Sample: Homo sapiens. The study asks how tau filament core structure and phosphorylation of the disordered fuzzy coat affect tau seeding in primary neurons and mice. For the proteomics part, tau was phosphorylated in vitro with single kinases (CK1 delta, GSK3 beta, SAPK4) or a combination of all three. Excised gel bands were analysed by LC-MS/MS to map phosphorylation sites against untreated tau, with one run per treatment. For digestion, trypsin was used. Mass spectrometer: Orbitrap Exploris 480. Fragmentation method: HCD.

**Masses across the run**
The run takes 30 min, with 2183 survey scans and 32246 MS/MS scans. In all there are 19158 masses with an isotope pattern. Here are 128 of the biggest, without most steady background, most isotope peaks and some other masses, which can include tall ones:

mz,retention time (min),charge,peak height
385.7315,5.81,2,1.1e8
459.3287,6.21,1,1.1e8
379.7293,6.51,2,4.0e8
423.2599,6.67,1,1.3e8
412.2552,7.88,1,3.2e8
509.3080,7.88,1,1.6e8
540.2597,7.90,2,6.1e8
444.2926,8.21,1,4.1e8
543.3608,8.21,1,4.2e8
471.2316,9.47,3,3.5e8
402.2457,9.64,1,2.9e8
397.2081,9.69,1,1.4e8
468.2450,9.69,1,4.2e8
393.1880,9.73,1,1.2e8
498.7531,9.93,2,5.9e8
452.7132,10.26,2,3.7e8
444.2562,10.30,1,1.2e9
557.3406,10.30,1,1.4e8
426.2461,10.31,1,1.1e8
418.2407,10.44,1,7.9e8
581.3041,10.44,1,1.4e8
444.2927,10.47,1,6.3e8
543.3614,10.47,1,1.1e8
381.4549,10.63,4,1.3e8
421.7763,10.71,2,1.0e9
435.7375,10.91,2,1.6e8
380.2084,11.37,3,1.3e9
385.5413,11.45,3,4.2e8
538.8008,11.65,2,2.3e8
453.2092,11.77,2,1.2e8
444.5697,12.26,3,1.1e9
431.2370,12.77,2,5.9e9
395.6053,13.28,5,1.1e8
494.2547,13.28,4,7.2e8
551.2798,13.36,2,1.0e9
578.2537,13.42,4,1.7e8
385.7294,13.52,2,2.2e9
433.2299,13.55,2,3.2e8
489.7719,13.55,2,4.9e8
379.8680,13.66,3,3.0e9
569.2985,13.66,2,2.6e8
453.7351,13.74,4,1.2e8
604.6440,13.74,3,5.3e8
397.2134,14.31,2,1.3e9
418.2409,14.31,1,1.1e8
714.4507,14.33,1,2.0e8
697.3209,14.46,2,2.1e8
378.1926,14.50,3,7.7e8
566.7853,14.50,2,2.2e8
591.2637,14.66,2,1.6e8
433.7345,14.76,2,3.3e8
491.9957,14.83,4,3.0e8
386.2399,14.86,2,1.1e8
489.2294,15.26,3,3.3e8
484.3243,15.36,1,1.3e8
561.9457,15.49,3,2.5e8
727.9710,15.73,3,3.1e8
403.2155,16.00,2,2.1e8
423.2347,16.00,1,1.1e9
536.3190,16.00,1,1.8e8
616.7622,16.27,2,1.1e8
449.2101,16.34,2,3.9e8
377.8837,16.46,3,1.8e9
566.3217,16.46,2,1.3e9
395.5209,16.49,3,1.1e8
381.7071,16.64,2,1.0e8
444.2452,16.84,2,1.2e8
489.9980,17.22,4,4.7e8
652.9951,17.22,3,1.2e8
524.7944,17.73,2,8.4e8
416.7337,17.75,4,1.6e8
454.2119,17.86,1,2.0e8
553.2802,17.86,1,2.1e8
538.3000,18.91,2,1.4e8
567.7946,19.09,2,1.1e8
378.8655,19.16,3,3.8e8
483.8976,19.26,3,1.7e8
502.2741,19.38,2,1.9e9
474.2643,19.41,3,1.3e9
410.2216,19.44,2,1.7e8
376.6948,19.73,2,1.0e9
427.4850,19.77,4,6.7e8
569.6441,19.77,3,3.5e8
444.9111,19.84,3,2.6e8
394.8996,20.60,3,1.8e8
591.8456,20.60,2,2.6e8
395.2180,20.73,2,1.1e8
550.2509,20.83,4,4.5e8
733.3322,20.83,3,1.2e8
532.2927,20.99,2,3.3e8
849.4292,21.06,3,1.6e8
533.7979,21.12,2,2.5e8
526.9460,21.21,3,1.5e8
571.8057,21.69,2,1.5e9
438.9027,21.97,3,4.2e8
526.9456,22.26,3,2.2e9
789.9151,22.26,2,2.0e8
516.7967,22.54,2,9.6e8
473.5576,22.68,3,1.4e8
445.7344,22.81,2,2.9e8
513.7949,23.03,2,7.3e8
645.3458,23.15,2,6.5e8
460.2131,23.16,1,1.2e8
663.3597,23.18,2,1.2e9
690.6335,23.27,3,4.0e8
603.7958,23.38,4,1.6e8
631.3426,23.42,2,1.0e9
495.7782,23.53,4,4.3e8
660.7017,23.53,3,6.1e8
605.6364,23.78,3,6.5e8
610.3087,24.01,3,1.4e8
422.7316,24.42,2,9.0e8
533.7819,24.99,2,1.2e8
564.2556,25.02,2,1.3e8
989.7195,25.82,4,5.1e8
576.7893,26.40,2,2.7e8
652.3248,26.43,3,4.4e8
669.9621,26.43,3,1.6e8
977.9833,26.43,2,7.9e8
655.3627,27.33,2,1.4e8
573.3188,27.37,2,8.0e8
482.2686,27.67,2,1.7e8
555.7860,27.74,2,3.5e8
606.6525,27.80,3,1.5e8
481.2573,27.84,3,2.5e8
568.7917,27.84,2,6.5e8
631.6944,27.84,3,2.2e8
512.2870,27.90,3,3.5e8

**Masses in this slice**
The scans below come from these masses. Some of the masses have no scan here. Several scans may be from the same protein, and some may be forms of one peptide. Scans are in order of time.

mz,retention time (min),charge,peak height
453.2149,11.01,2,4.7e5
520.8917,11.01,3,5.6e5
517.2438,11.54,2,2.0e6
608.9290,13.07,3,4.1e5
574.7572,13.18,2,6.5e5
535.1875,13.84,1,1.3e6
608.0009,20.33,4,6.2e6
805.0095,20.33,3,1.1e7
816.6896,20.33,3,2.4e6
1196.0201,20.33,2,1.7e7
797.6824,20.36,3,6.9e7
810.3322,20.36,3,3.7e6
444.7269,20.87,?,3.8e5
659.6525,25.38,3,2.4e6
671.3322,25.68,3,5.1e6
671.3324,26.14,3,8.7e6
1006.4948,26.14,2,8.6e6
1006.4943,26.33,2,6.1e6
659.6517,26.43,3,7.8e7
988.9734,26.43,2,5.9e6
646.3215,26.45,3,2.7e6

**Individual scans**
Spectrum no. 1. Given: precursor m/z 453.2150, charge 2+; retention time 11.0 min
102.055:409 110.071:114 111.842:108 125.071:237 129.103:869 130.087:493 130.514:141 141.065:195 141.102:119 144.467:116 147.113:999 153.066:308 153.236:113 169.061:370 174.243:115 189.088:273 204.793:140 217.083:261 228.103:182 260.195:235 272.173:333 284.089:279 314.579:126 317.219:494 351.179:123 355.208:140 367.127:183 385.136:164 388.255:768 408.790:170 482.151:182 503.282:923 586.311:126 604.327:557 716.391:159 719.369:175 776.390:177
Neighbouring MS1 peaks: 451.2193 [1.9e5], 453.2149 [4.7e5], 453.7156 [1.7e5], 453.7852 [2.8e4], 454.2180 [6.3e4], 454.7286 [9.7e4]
Fragment assignments: {"102.055": "a1+", "129.103": "y1-H2O+", "130.087": "y1-NH3+", "147.113": "y1+", "169.061": "b2-H2O+", "189.088": "int DT-CO", "217.083": "int DT", "260.195": "y2+", "284.089": "b3-H2O+", "317.219": "y3+", "351.179": "y7-H2O++", "385.136": "b4-H2O+", "388.255": "y4+", "503.282": "y5+", "586.311": "y6-H2O+", "604.327": "y6+", "719.369": "y7+", "776.390": "y8+"}
Match: EGDTDAGLK
Certainty: confident
Other candidates: none close

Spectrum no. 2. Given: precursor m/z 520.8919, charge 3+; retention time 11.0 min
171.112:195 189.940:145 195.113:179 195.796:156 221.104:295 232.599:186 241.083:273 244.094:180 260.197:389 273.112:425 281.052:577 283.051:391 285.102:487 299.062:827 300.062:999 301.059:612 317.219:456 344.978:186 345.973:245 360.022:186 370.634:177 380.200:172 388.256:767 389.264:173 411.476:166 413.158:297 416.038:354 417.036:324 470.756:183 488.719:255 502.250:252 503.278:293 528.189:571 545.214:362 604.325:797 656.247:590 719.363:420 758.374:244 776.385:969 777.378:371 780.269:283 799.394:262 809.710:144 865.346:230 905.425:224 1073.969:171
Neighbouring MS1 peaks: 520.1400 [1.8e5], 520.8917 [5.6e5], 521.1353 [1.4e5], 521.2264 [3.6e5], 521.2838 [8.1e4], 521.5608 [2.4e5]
Compared with scan 1, this peptide measures about 655.24 Da heavier. The two peak together, so the shorter may have broken off the longer in the ion source. The peaks in common include scan 1's y2+, y3+, y4+, y5+, y6+, y7+ and y8+.
Fragment assignments: {"221.104": "b2-CH4SO+", "244.094": "int DAG", "260.197": "y2+", "285.102": "b2+", "317.219": "y3+", "388.256": "y4+", "413.158": "b3+", "503.278": "y5+", "528.189": "b4+", "604.325": "y6+", "656.247": "b5+", "719.363": "y7+", "758.374": "y8-H2O+", "776.385": "y8+", "905.425": "y9+"}
Match: M[+15.9949]HQDQEGDTDAGLK
Certainty: fairly confident
Other candidates: MH[+15.9949]QDQEGDTDAGLK [doubtful]
The site of the modification is ambiguous.

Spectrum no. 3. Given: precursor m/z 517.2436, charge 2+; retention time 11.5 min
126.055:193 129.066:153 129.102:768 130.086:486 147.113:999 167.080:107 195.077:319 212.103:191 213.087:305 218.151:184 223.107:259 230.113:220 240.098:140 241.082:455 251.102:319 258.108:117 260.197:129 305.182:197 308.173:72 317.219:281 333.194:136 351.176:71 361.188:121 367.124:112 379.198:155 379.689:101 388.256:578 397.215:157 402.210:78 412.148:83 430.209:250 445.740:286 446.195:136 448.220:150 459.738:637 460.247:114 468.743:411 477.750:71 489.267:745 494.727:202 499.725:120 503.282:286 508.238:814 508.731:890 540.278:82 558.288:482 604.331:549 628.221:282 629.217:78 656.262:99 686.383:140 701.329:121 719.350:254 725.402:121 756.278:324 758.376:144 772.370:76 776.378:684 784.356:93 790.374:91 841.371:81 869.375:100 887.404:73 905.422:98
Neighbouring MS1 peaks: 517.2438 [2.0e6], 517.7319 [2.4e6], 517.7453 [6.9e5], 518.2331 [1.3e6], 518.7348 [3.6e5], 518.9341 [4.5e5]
Against scan 1, this peptide measures about 128.06 Da heavier. Recurring here: scan 1's y1+, y2+, y3+, y4+, y5+, y6+ and y8+.
Fragment assignments: {"129.066": "int AG", "129.102": "y1-H2O+", "130.086": "y1-NH3+", "147.113": "y1+", "230.113": "a2+", "240.098": "b2-H2O+", "241.082": "b2-NH3+", "258.108": "b2+", "260.197": "y2+", "317.219": "y3+", "351.176": "y7-H2O++", "379.689": "y8-H2O++", "388.256": "y4+", "412.148": "b4-H2O+", "503.282": "y5+", "508.238": "parent-H2O++", "508.731": "parent-NH3++", "604.331": "y6+", "628.221": "b6-H2O+", "756.278": "b8-H2O+", "776.378": "y8+", "887.404": "y9-H2O+", "905.422": "y9+"}
Match: QEGDTDAGLK
Certainty: confident
Other candidates: none close

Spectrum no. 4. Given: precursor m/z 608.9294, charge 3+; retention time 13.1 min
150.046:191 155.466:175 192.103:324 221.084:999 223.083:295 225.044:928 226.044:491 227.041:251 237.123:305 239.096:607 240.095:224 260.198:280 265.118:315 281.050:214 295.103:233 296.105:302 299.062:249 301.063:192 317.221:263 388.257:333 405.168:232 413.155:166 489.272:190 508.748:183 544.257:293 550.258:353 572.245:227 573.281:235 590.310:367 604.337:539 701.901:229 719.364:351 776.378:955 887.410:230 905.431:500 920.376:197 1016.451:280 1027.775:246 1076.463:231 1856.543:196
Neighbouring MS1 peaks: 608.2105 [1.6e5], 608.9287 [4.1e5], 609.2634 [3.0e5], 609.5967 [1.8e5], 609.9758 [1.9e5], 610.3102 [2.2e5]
Against scan 2, the neutral mass is about 264.11 Da heavier. Shared peaks include that scan's y2+, y3+, y4+, y6+, y7+, y8+ and y9+. Moved by the same mass: that scan's b5+ to 920.376 (b7+ here).
Fragment assignments: {"237.123": "a2+", "260.198": "y2+", "265.118": "b2+", "317.221": "y3+", "388.257": "y4+", "604.337": "y6+", "719.364": "y7+", "776.378": "y8+", "887.410": "y9-H2O+", "905.431": "y9+", "920.376": "b7+", "1016.451": "y10-NH3+"}
Match: YTM[+15.9949]HQDQEGDTDAGLK
Certainty: fairly confident
Other candidates: YTMH[+15.9949]QDQEGDTDAGLK [doubtful]
The site of the modification is ambiguous.

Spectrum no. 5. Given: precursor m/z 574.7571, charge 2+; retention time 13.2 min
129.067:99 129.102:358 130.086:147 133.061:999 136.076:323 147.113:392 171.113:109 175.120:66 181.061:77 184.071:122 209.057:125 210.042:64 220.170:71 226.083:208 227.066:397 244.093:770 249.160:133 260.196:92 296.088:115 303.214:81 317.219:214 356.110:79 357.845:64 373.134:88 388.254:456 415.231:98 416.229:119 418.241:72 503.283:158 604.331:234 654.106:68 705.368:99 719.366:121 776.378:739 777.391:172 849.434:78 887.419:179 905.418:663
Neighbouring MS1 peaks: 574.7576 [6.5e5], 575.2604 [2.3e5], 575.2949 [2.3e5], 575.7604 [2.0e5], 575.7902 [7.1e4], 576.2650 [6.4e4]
Relative to scan 3, this peptide measures about 115.03 Da heavier. The peaks in common include scan 3's y1+, y2+, y3+, y4+, y5+, y6+, y8+ and y9+. Shifted by that mass: that scan's b2+ to 373.134 (b3+ here).
Fragment assignments: {"129.067": "int AG", "129.102": "y1-H2O+", "130.086": "y1-NH3+", "147.113": "y1+", "171.113": "int GL", "226.083": "b2-H2O+", "227.066": "b2-NH3+", "244.093": "b2+", "260.196": "y2+", "317.219": "y3+", "356.110": "b3-NH3+", "373.134": "b3+", "388.254": "y4+", "503.283": "y5+", "604.331": "y6+", "719.366": "y7+", "776.378": "y8+", "887.419": "y9-H2O+", "905.418": "y9+"}
Match: DQEGDTDAGLK
Certainty: confident
Other candidates: none close

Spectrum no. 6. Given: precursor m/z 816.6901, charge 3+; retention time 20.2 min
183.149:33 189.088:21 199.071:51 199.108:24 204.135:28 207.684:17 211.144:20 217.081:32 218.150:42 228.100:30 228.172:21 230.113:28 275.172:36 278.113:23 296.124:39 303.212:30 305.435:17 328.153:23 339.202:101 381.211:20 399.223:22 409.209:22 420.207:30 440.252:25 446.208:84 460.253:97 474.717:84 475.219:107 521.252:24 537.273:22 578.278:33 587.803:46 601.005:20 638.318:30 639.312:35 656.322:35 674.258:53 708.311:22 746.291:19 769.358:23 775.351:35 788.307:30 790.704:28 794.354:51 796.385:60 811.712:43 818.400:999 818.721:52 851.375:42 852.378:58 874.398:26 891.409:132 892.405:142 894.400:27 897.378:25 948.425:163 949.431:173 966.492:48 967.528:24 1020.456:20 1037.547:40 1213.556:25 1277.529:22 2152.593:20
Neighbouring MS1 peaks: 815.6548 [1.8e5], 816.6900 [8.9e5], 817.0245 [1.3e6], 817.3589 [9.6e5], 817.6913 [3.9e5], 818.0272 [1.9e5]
Fragment assignments: {"189.088": "a2+", "199.071": "b2-H2O+", "217.081": "b2+", "218.150": "y2+", "296.124": "b3-H2O+", "409.209": "b4-H2O+", "420.207": "y4+", "474.717": "y9++", "521.252": "y5+", "537.273": "b5-H2O+", "638.318": "b6-H2O+", "656.322": "b6+", "794.354": "y7+", "851.375": "y8+", "948.425": "y9+", "949.431": "y9+ iso1"}
Match: ESPLQTPTEDGSEEPGSE[+57.0215]TSDAK
Certainty: doubtful
Other candidates: none close

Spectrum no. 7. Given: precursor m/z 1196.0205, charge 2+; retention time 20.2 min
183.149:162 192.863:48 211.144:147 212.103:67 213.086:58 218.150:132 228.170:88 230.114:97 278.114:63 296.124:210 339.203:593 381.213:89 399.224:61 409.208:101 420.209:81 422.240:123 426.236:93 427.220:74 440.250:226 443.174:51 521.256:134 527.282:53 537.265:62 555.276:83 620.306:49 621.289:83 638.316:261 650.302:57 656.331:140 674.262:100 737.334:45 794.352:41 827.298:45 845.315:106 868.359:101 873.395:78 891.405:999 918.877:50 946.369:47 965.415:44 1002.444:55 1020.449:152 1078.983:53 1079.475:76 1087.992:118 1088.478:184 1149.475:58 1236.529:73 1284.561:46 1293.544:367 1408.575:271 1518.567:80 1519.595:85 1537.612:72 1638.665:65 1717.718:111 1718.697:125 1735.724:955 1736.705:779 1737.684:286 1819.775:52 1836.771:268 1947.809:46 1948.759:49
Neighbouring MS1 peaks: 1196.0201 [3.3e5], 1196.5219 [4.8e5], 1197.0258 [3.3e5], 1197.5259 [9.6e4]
Fragment assignments: {"183.149": "int PL-CO", "211.144": "int PL", "212.103": "int QT-H2O", "218.150": "y2+", "230.114": "int QT", "296.124": "b3-H2O+", "339.203": "int PLQ", "399.224": "a4+", "409.208": "b4-H2O+", "420.209": "y4+", "426.236": "int SPLQ", "427.220": "b4+", "440.250": "int PLQT", "443.174": "int PTED", "521.256": "y5+", "527.282": "a5+", "537.265": "b5-H2O+", "555.276": "b5+", "638.316": "b6-H2O+", "650.302": "y6+", "656.331": "b6+", "737.334": "y7+", "794.352": "y8+", "868.359": "y17++", "873.395": "y9-H2O+", "891.405": "y9+", "918.877": "y18++", "1002.444": "y10-H2O+", "1020.449": "y10+", "1078.983": "y21-H2O++", "1079.475": "y21-NH3++", "1087.992": "y21++", "1149.475": "y11+", "1236.529": "y12+", "1293.544": "y13+", "1408.575": "y14+", "1519.595": "y15-H2O+", "1537.612": "y15+", "1638.665": "y16+", "1717.718": "y17-H2O+", "1718.697": "y17-NH3+", "1735.724": "y17+", "1836.771": "y18+", "1947.809": "y19-NH3+"}
Match: ESPLQTPTEDGSEEPGSETSDAK
Certainty: confident
Other candidates: none close

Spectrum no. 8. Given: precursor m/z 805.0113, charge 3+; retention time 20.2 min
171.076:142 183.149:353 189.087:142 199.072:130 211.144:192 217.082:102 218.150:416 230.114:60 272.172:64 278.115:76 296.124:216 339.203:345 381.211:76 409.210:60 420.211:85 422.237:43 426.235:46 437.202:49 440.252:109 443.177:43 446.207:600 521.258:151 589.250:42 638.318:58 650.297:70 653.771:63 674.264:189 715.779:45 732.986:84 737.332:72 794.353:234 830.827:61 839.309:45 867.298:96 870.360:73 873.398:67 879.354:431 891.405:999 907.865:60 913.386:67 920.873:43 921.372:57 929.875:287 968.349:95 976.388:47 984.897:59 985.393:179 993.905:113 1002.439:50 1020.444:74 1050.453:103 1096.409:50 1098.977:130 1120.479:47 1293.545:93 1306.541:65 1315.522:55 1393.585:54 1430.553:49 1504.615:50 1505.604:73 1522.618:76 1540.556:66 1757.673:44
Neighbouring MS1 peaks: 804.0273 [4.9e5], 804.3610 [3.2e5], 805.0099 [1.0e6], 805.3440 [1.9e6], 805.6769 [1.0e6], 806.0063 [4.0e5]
Relative to scan 7, this peptide measures about 21.99 Da heavier. Shared peaks include that scan's y4+, y5+, y6+, y7+, y8+, y9+, y10+ and y13+. Shifted by that mass, divided by the ion's charge: scan 7's y14+ to 1430.553, y17++ to 879.354, y18++ to 929.875, y21++ to 1098.977.
Fragment assignments: {"183.149": "int PL-CO", "189.087": "a2+", "199.072": "b2-H2O+", "211.144": "int PL", "217.082": "b2+", "218.150": "y2+", "230.114": "int QT", "296.124": "b3-H2O+", "339.203": "int PLQ", "409.210": "b4-H2O+", "420.211": "y4+", "426.235": "int SPLQ", "437.202": "y9-H2O++", "440.252": "int PLQT", "443.177": "int SEEP", "446.207": "y9++", "521.258": "y5+", "638.318": "b6-H2O+", "650.297": "y6+", "715.779": "y14++", "732.986": "y21+++", "737.332": "y7+", "794.353": "y8+", "830.827": "y16++", "873.398": "y9-H2O+", "879.354": "y17++", "891.405": "y9+", "920.873": "y18-H2O++", "921.372": "y18-NH3++", "929.875": "y18++", "984.897": "y19-H2O++", "985.393": "y19-NH3++", "993.905": "y19++", "1002.439": "y10-H2O+", "1020.444": "y10+", "1050.453": "y20++", "1098.977": "y21++", "1120.479": "b10+", "1293.545": "y13+", "1393.585": "b13+", "1430.553": "y14+", "1504.615": "b14-H2O+", "1505.604": "b14-NH3+", "1522.618": "b14+"}
Match: ESPLQTPTEDGSEEPGSETSDAK + a sodium ion in place of a proton (+21.982 Da) (site open)
Certainty: fairly confident
Other candidates: none close

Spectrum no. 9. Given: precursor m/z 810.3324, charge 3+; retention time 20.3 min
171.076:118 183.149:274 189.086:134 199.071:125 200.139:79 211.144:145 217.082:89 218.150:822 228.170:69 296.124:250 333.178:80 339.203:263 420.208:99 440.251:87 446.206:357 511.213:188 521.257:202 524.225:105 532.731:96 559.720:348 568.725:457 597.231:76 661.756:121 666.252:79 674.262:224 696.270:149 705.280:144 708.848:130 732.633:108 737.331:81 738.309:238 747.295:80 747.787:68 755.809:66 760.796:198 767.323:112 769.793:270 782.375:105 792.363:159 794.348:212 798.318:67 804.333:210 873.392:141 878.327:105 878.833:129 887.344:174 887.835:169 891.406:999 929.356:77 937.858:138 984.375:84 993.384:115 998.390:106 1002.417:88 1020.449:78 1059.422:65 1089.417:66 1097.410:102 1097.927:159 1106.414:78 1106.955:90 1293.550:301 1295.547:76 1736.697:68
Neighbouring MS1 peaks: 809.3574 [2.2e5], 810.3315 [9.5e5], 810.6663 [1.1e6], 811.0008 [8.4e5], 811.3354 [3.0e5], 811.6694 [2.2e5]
Relative to scan 7, this peptide measures about 37.95 Da heavier. The peaks in common include that scan's y2+, y4+, y5+, y7+, y8+, y9+, y10+ and y13+. Moved by the same mass, divided by the ion's charge: that scan's y18++ to 937.858, y21++ to 1106.955.
Fragment assignments: {"183.149": "int PL-CO", "189.086": "a2+", "199.071": "b2-H2O+", "200.139": "y2-H2O+", "211.144": "int PL", "217.082": "b2+", "218.150": "y2+", "296.124": "b3-H2O+", "333.178": "y3+", "339.203": "int PLQ", "420.208": "y4+", "440.251": "int PLQT", "446.206": "y9++", "521.257": "y5+", "696.270": "y14-NH3++", "737.331": "y7+", "738.309": "y21+++", "794.348": "y8+", "804.333": "parent-H2O+++", "873.392": "y9-H2O+", "878.327": "y17-H2O++", "878.833": "y17-H2O++ iso1", "891.406": "y9+", "937.858": "y18++", "1020.449": "y10+", "1106.955": "y21++", "1293.550": "y13+"}
Match: ESPLQTPTEDGSEEPGSETSDAK + a calcium ion in place of two protons (+37.947 Da) (site open)
Certainty: fairly confident
Other candidates: none close

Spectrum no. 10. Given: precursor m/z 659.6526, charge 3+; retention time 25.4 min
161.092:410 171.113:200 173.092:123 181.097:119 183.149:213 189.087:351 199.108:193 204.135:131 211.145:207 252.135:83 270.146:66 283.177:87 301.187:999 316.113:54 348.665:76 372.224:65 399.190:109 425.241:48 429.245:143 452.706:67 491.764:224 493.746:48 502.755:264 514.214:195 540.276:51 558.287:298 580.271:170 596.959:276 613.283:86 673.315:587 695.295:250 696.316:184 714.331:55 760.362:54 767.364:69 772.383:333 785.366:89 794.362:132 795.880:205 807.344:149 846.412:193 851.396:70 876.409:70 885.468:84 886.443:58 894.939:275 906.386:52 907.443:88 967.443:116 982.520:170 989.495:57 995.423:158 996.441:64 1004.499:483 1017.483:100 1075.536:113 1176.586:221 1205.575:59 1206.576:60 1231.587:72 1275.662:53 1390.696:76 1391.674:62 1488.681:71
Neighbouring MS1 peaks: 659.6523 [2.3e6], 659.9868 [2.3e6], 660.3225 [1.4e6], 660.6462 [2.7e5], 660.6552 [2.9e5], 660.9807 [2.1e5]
Fragment assignments: -
Match: unidentified

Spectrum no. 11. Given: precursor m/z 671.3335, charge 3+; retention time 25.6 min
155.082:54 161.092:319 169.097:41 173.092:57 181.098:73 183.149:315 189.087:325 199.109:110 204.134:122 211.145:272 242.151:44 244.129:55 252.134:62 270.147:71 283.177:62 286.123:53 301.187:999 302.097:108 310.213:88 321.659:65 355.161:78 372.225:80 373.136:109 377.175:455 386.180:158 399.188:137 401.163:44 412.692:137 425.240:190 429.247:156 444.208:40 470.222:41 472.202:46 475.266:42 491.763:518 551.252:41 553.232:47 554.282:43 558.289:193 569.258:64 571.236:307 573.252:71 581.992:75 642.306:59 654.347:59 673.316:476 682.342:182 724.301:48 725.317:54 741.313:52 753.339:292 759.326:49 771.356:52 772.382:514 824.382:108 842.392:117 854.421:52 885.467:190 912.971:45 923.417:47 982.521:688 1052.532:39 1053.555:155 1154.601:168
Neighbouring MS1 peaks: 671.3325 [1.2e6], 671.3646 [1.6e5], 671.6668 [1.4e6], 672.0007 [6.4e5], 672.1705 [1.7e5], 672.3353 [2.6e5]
Fragment assignments: {"155.082": "int PG", "161.092": "a2+", "169.097": "int AP", "173.092": "int TA", "181.098": "int TP-H2O", "183.149": "int PL-CO", "189.087": "b2+", "199.109": "int TP", "204.134": "y2+", "211.145": "int PL", "252.134": "int PTA-H2O", "270.147": "int PTA", "283.177": "y3-H2O+", "301.187": "y3+", "302.097": "int ED[+57.0215]", "310.213": "int PLV", "355.161": "int EGAP", "372.225": "y4+", "373.136": "int AED[+57.0215]", "399.188": "int PTAE", "425.240": "int PLVD", "429.247": "y5+", "444.208": "int D[+57.0215]VTA", "472.202": "int AED[+57.0215]V", "491.763": "y10++", "554.282": "int PLVDE", "558.289": "y6+", "569.258": "b6-H2O+", "571.236": "int PTAED[+57.0215]", "673.316": "y7+", "741.313": "b7-H2O+", "772.382": "y8+", "885.467": "y9+", "982.521": "y10+", "1053.555": "y11+", "1154.601": "y12+"}
Match: STPTAED[+57.0215]VTAPLVDEGAPGK
Certainty: tentative
Other candidates: [+57.0215]-STPTAEDVTAPLVDEGAPGK [doubtful]; STPTAE[+57.0215]DVTAPLVDEGAPGK [doubtful]
The site of the modification is ambiguous.

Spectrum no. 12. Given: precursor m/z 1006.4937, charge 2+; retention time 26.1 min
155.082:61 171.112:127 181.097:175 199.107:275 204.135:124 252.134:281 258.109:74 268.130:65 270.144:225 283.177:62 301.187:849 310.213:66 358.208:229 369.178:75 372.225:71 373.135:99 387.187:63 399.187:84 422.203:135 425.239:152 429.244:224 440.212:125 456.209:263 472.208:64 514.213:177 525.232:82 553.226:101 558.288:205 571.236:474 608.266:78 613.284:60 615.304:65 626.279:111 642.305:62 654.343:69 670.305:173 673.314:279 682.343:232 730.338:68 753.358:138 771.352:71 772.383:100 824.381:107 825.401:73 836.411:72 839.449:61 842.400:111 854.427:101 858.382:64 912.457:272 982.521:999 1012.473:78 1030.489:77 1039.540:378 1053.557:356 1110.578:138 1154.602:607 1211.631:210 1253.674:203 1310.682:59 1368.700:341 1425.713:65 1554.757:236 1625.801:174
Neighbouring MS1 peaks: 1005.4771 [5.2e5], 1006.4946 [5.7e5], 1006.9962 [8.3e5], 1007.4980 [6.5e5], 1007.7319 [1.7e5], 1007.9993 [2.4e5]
Fragment assignments: {"155.082": "int PG", "171.112": "int TP-CO", "181.097": "int TP-H2O", "199.107": "int TP", "204.135": "y2+", "252.134": "int PTA-H2O", "258.109": "int AE[+57.0215]", "268.130": "b3-H2O+", "270.144": "int PTA", "283.177": "y3-H2O+", "301.187": "y3+", "310.213": "int PLV", "369.178": "b4-H2O+", "372.225": "y4+", "373.135": "int AE[+57.0215]D", "387.187": "b4+", "425.239": "int PLVD", "429.244": "y5+", "440.212": "b5-H2O+", "456.209": "int PTAE[+57.0215]", "558.288": "y6+", "571.236": "int PTAE[+57.0215]D", "626.279": "b6-H2O+", "670.305": "int PTAE[+57.0215]DV", "673.314": "y7+", "772.383": "y8+", "858.382": "b8+", "912.457": "y18++", "982.521": "y10+", "1053.557": "y11+", "1154.602": "y12+", "1253.674": "y13+", "1368.700": "y14+", "1554.757": "y15+", "1625.801": "y16+"}
Match: STPTAE[+57.0215]DVTAPLVDEGAPGK
Certainty: leaning
Other candidates: none close

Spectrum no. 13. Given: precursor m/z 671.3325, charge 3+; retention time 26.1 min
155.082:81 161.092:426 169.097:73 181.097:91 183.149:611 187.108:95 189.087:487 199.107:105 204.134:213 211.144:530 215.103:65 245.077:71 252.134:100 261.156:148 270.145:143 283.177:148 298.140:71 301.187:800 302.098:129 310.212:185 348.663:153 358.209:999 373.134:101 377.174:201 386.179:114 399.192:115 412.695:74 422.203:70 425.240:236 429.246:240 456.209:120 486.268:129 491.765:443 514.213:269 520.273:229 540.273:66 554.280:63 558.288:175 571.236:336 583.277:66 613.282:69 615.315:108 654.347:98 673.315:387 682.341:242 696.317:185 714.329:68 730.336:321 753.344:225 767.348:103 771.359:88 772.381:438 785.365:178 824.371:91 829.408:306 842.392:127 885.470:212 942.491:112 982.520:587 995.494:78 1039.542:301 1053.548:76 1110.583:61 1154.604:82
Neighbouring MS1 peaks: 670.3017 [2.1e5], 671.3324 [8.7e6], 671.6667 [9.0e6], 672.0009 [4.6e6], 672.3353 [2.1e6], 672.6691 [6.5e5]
Fragment assignments: {"161.092": "a2+", "187.108": "y2-NH3+", "189.087": "b2+", "204.134": "y2+", "252.134": "int PTA-H2O", "270.145": "int PTA", "283.177": "y3-H2O+", "301.187": "y3+", "302.098": "int DEG", "310.212": "int PLV", "373.134": "int AED[+57.0215]", "425.240": "int PLVD", "429.246": "y5+", "491.765": "y10++", "540.273": "y6-H2O+", "554.280": "int PLVDE", "558.288": "y6+", "571.236": "int PTAED[+57.0215]", "673.315": "y7+", "772.381": "y8+", "885.470": "y9+", "982.520": "y10+", "1053.548": "y11+", "1154.604": "y12+"}
Match: STPTAED[+57.0215]VTAPLVDEGAPGK
Certainty: tentative
Other candidates: STPTAE[+57.0215]DVTAPLVDEGAPGK [doubtful]; [+57.0215]-STPTAEDVTAPLVDEGAPGK [doubtful]
The site of the modification is ambiguous.

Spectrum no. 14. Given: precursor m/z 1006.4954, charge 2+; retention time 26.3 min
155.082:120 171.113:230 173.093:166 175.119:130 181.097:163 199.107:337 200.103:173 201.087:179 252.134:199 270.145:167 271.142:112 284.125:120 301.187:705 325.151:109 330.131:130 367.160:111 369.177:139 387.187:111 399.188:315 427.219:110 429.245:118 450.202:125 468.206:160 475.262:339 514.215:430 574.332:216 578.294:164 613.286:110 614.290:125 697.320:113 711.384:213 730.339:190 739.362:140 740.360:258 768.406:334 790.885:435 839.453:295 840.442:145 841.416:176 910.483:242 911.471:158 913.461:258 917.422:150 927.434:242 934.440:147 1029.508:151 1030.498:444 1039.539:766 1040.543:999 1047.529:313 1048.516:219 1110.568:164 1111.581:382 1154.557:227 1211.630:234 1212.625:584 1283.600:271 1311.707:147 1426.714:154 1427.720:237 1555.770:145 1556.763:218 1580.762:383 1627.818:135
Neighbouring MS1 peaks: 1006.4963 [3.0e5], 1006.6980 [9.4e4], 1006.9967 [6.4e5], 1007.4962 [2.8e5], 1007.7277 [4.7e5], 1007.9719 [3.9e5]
Fragment assignments: {"301.187": "y3+", "369.177": "b4-H2O+", "387.187": "b4+", "429.245": "y5+", "730.339": "y7+", "1039.539": "y10+", "1040.543": "y10+ iso1", "1110.568": "y11+", "1211.630": "y12+"}
Match: STPTAEDVTAPLVD[+57.0215]EGAPGK
Certainty: doubtful
Other candidates: STPTAEDVTAPLVDE[+57.0215]GAPGK [doubtful]
The site of the modification is ambiguous.

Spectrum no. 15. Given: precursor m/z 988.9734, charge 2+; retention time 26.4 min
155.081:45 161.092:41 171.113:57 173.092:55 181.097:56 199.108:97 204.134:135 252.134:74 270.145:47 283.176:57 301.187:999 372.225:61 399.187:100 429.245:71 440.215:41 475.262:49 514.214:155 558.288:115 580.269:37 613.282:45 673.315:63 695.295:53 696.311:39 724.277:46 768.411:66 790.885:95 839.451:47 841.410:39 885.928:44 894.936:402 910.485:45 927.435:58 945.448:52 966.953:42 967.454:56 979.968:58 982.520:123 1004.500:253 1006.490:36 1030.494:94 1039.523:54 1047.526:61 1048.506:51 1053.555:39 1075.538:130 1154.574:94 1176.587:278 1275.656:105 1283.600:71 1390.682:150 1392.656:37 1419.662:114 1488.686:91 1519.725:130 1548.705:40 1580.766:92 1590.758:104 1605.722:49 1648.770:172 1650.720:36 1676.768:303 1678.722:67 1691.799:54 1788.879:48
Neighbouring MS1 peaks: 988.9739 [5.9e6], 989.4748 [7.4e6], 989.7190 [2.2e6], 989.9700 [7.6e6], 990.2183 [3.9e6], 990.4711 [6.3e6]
Fragment assignments: {"155.081": "int PG", "161.092": "a2+", "171.113": "int TP-CO", "173.092": "int TA", "181.097": "int TP-H2O", "199.108": "int TP", "204.134": "y2+", "252.134": "int PTA-H2O", "270.145": "int PTA", "283.176": "y3-H2O+", "301.187": "y3+", "372.225": "y4+", "399.187": "int PTAE", "429.245": "y5+", "440.215": "b5-H2O+", "558.288": "y6+", "673.315": "y7+", "724.277": "b7+", "885.928": "y18-H2O++", "894.936": "y18++", "979.968": "parent-H2O++", "982.520": "y10+", "1053.555": "y11+", "1390.682": "y14+", "1419.662": "b14+", "1519.725": "y15+", "1548.705": "b15+", "1590.758": "y16+", "1605.722": "b16+", "1648.770": "a17+", "1676.768": "b17+", "1691.799": "y17+"}
Match: STPTAEDVTAPLVDEGAPGK and a sodium ion in place of a proton (+21.982 Da), position not fixed by the fragments
Certainty: fairly confident
Other candidates: none close

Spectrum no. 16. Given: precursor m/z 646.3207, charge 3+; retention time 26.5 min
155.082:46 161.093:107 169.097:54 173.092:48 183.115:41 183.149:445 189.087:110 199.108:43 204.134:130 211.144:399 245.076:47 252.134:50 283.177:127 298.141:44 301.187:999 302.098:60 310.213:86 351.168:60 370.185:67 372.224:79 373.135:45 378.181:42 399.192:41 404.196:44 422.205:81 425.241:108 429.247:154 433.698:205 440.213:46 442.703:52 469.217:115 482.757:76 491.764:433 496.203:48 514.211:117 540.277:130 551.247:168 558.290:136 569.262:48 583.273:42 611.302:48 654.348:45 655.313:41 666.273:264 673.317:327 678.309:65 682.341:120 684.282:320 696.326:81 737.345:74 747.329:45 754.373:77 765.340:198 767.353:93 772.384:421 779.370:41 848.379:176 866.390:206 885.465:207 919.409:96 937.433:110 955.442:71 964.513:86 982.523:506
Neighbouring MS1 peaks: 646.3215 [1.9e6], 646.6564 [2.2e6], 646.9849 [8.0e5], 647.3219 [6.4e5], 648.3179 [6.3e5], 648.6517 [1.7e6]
Relative to scan 15, this peptide measures about 39.99 Da lighter. Shared peaks include scan 15's y2+, y3+, y4+, y5+, y6+, y7+ and y10+. Moved by the same mass: that scan's b7+ to 684.282.
Fragment assignments: {"155.082": "int T[-18.0106]A", "161.093": "a2+", "169.097": "int AP", "173.092": "int TA", "183.149": "int PL-CO", "189.087": "b2+", "199.108": "int TP", "204.134": "y2+", "211.144": "int PL", "245.076": "int ED", "252.134": "int PT[-18.0106]A", "283.177": "y3-H2O+", "301.187": "y3+", "302.098": "int DEG", "310.213": "int PLV", "351.168": "b4-H2O+", "372.224": "y4+", "373.135": "int DEGA", "378.181": "y8-NH3++", "422.205": "b5-H2O+", "425.241": "int PLVD", "429.247": "y5+", "440.213": "b5+", "482.757": "y10-H2O++", "491.764": "y10++", "496.203": "int PT[-18.0106]AED", "540.277": "y6-H2O+", "551.247": "b6-H2O+", "558.290": "y6+", "569.262": "b6+", "611.302": "int PLVDEG", "655.313": "y7-H2O+", "666.273": "b7-H2O+", "673.317": "y7+", "684.282": "b7+", "754.373": "y8-H2O+", "765.340": "b8-H2O+", "772.384": "y8+", "866.390": "b9-H2O+", "885.465": "y9+", "937.433": "b10-H2O+", "955.442": "b10+", "964.513": "y10-H2O+", "982.523": "y10+"}
Match: STPT[-18.0106]AEDVTAPLVDEGAPGK
Certainty: leaning
Other candidates: S[-18.0106]TPTAEDVTAPLVDEGAPGK [doubtful]; ST[-18.0106]PTAEDVTAPLVDEGAPGK [doubtful]
The site of the modification is ambiguous.

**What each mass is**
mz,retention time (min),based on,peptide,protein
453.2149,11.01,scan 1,EGDTDAGLK,MAPT
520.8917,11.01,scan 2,M[+15.9949]HQDQEGDTDAGLK (site uncertain),MAPT
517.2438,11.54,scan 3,QEGDTDAGLK,MAPT
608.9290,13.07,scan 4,YTM[+15.9949]HQDQEGDTDAGLK (site uncertain),MAPT
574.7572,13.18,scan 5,DQEGDTDAGLK,MAPT
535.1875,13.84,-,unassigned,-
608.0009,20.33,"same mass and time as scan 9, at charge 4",ESPLQTPTEDGSEEPGSETSDAK + a calcium ion in place of two protons (+37.947 Da) (site open),MAPT
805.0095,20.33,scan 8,"ESPLQTPTEDGSEEPGSETSDAK and a sodium ion in place of a proton (+21.982 Da), position not fixed by the fragments",MAPT
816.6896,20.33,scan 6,ESPLQTPTEDGSEEPGSE[+57.0215]TSDAK (only a guess),"MAPT, if the peptide is right"
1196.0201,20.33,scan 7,ESPLQTPTEDGSEEPGSETSDAK,MAPT
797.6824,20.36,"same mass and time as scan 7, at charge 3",ESPLQTPTEDGSEEPGSETSDAK,MAPT
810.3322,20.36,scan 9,"ESPLQTPTEDGSEEPGSETSDAK and a calcium ion in place of two protons (+37.947 Da), position not fixed by the fragments",MAPT
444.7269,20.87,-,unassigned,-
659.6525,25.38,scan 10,unassigned,-
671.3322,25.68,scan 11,STPTAED[+57.0215]VTAPLVDEGAPGK (uncertain),"MAPT, if the peptide is right"
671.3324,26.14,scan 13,STPTAED[+57.0215]VTAPLVDEGAPGK (only a guess),"MAPT, if the peptide is right"
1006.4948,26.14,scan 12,STPTAE[+57.0215]DVTAPLVDEGAPGK (uncertain),"MAPT, if the peptide is right"
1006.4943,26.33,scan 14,STPTAEDVTAPLVD[+57.0215]EGAPGK (only a guess),"MAPT, if the peptide is right"
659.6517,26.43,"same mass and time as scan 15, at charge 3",STPTAEDVTAPLVDEGAPGK + a sodium ion in place of a proton (+21.982 Da) (site open),MAPT
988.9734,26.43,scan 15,"STPTAEDVTAPLVDEGAPGK plus a sodium ion in place of a proton (+21.982 Da), site not determined",MAPT
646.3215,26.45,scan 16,STPT[-18.0106]AEDVTAPLVDEGAPGK (site uncertain),MAPT

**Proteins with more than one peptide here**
- Scans 1, 2, 3, 4, 5, 7, 8, 9, 15 and 16: 7 peptides of Microtubule-associated protein tau (MAPT, P10636). These scans cover residues 29-87 of its 758 residues. Scans 6, 11, 12, 13 and 14 may belong here too.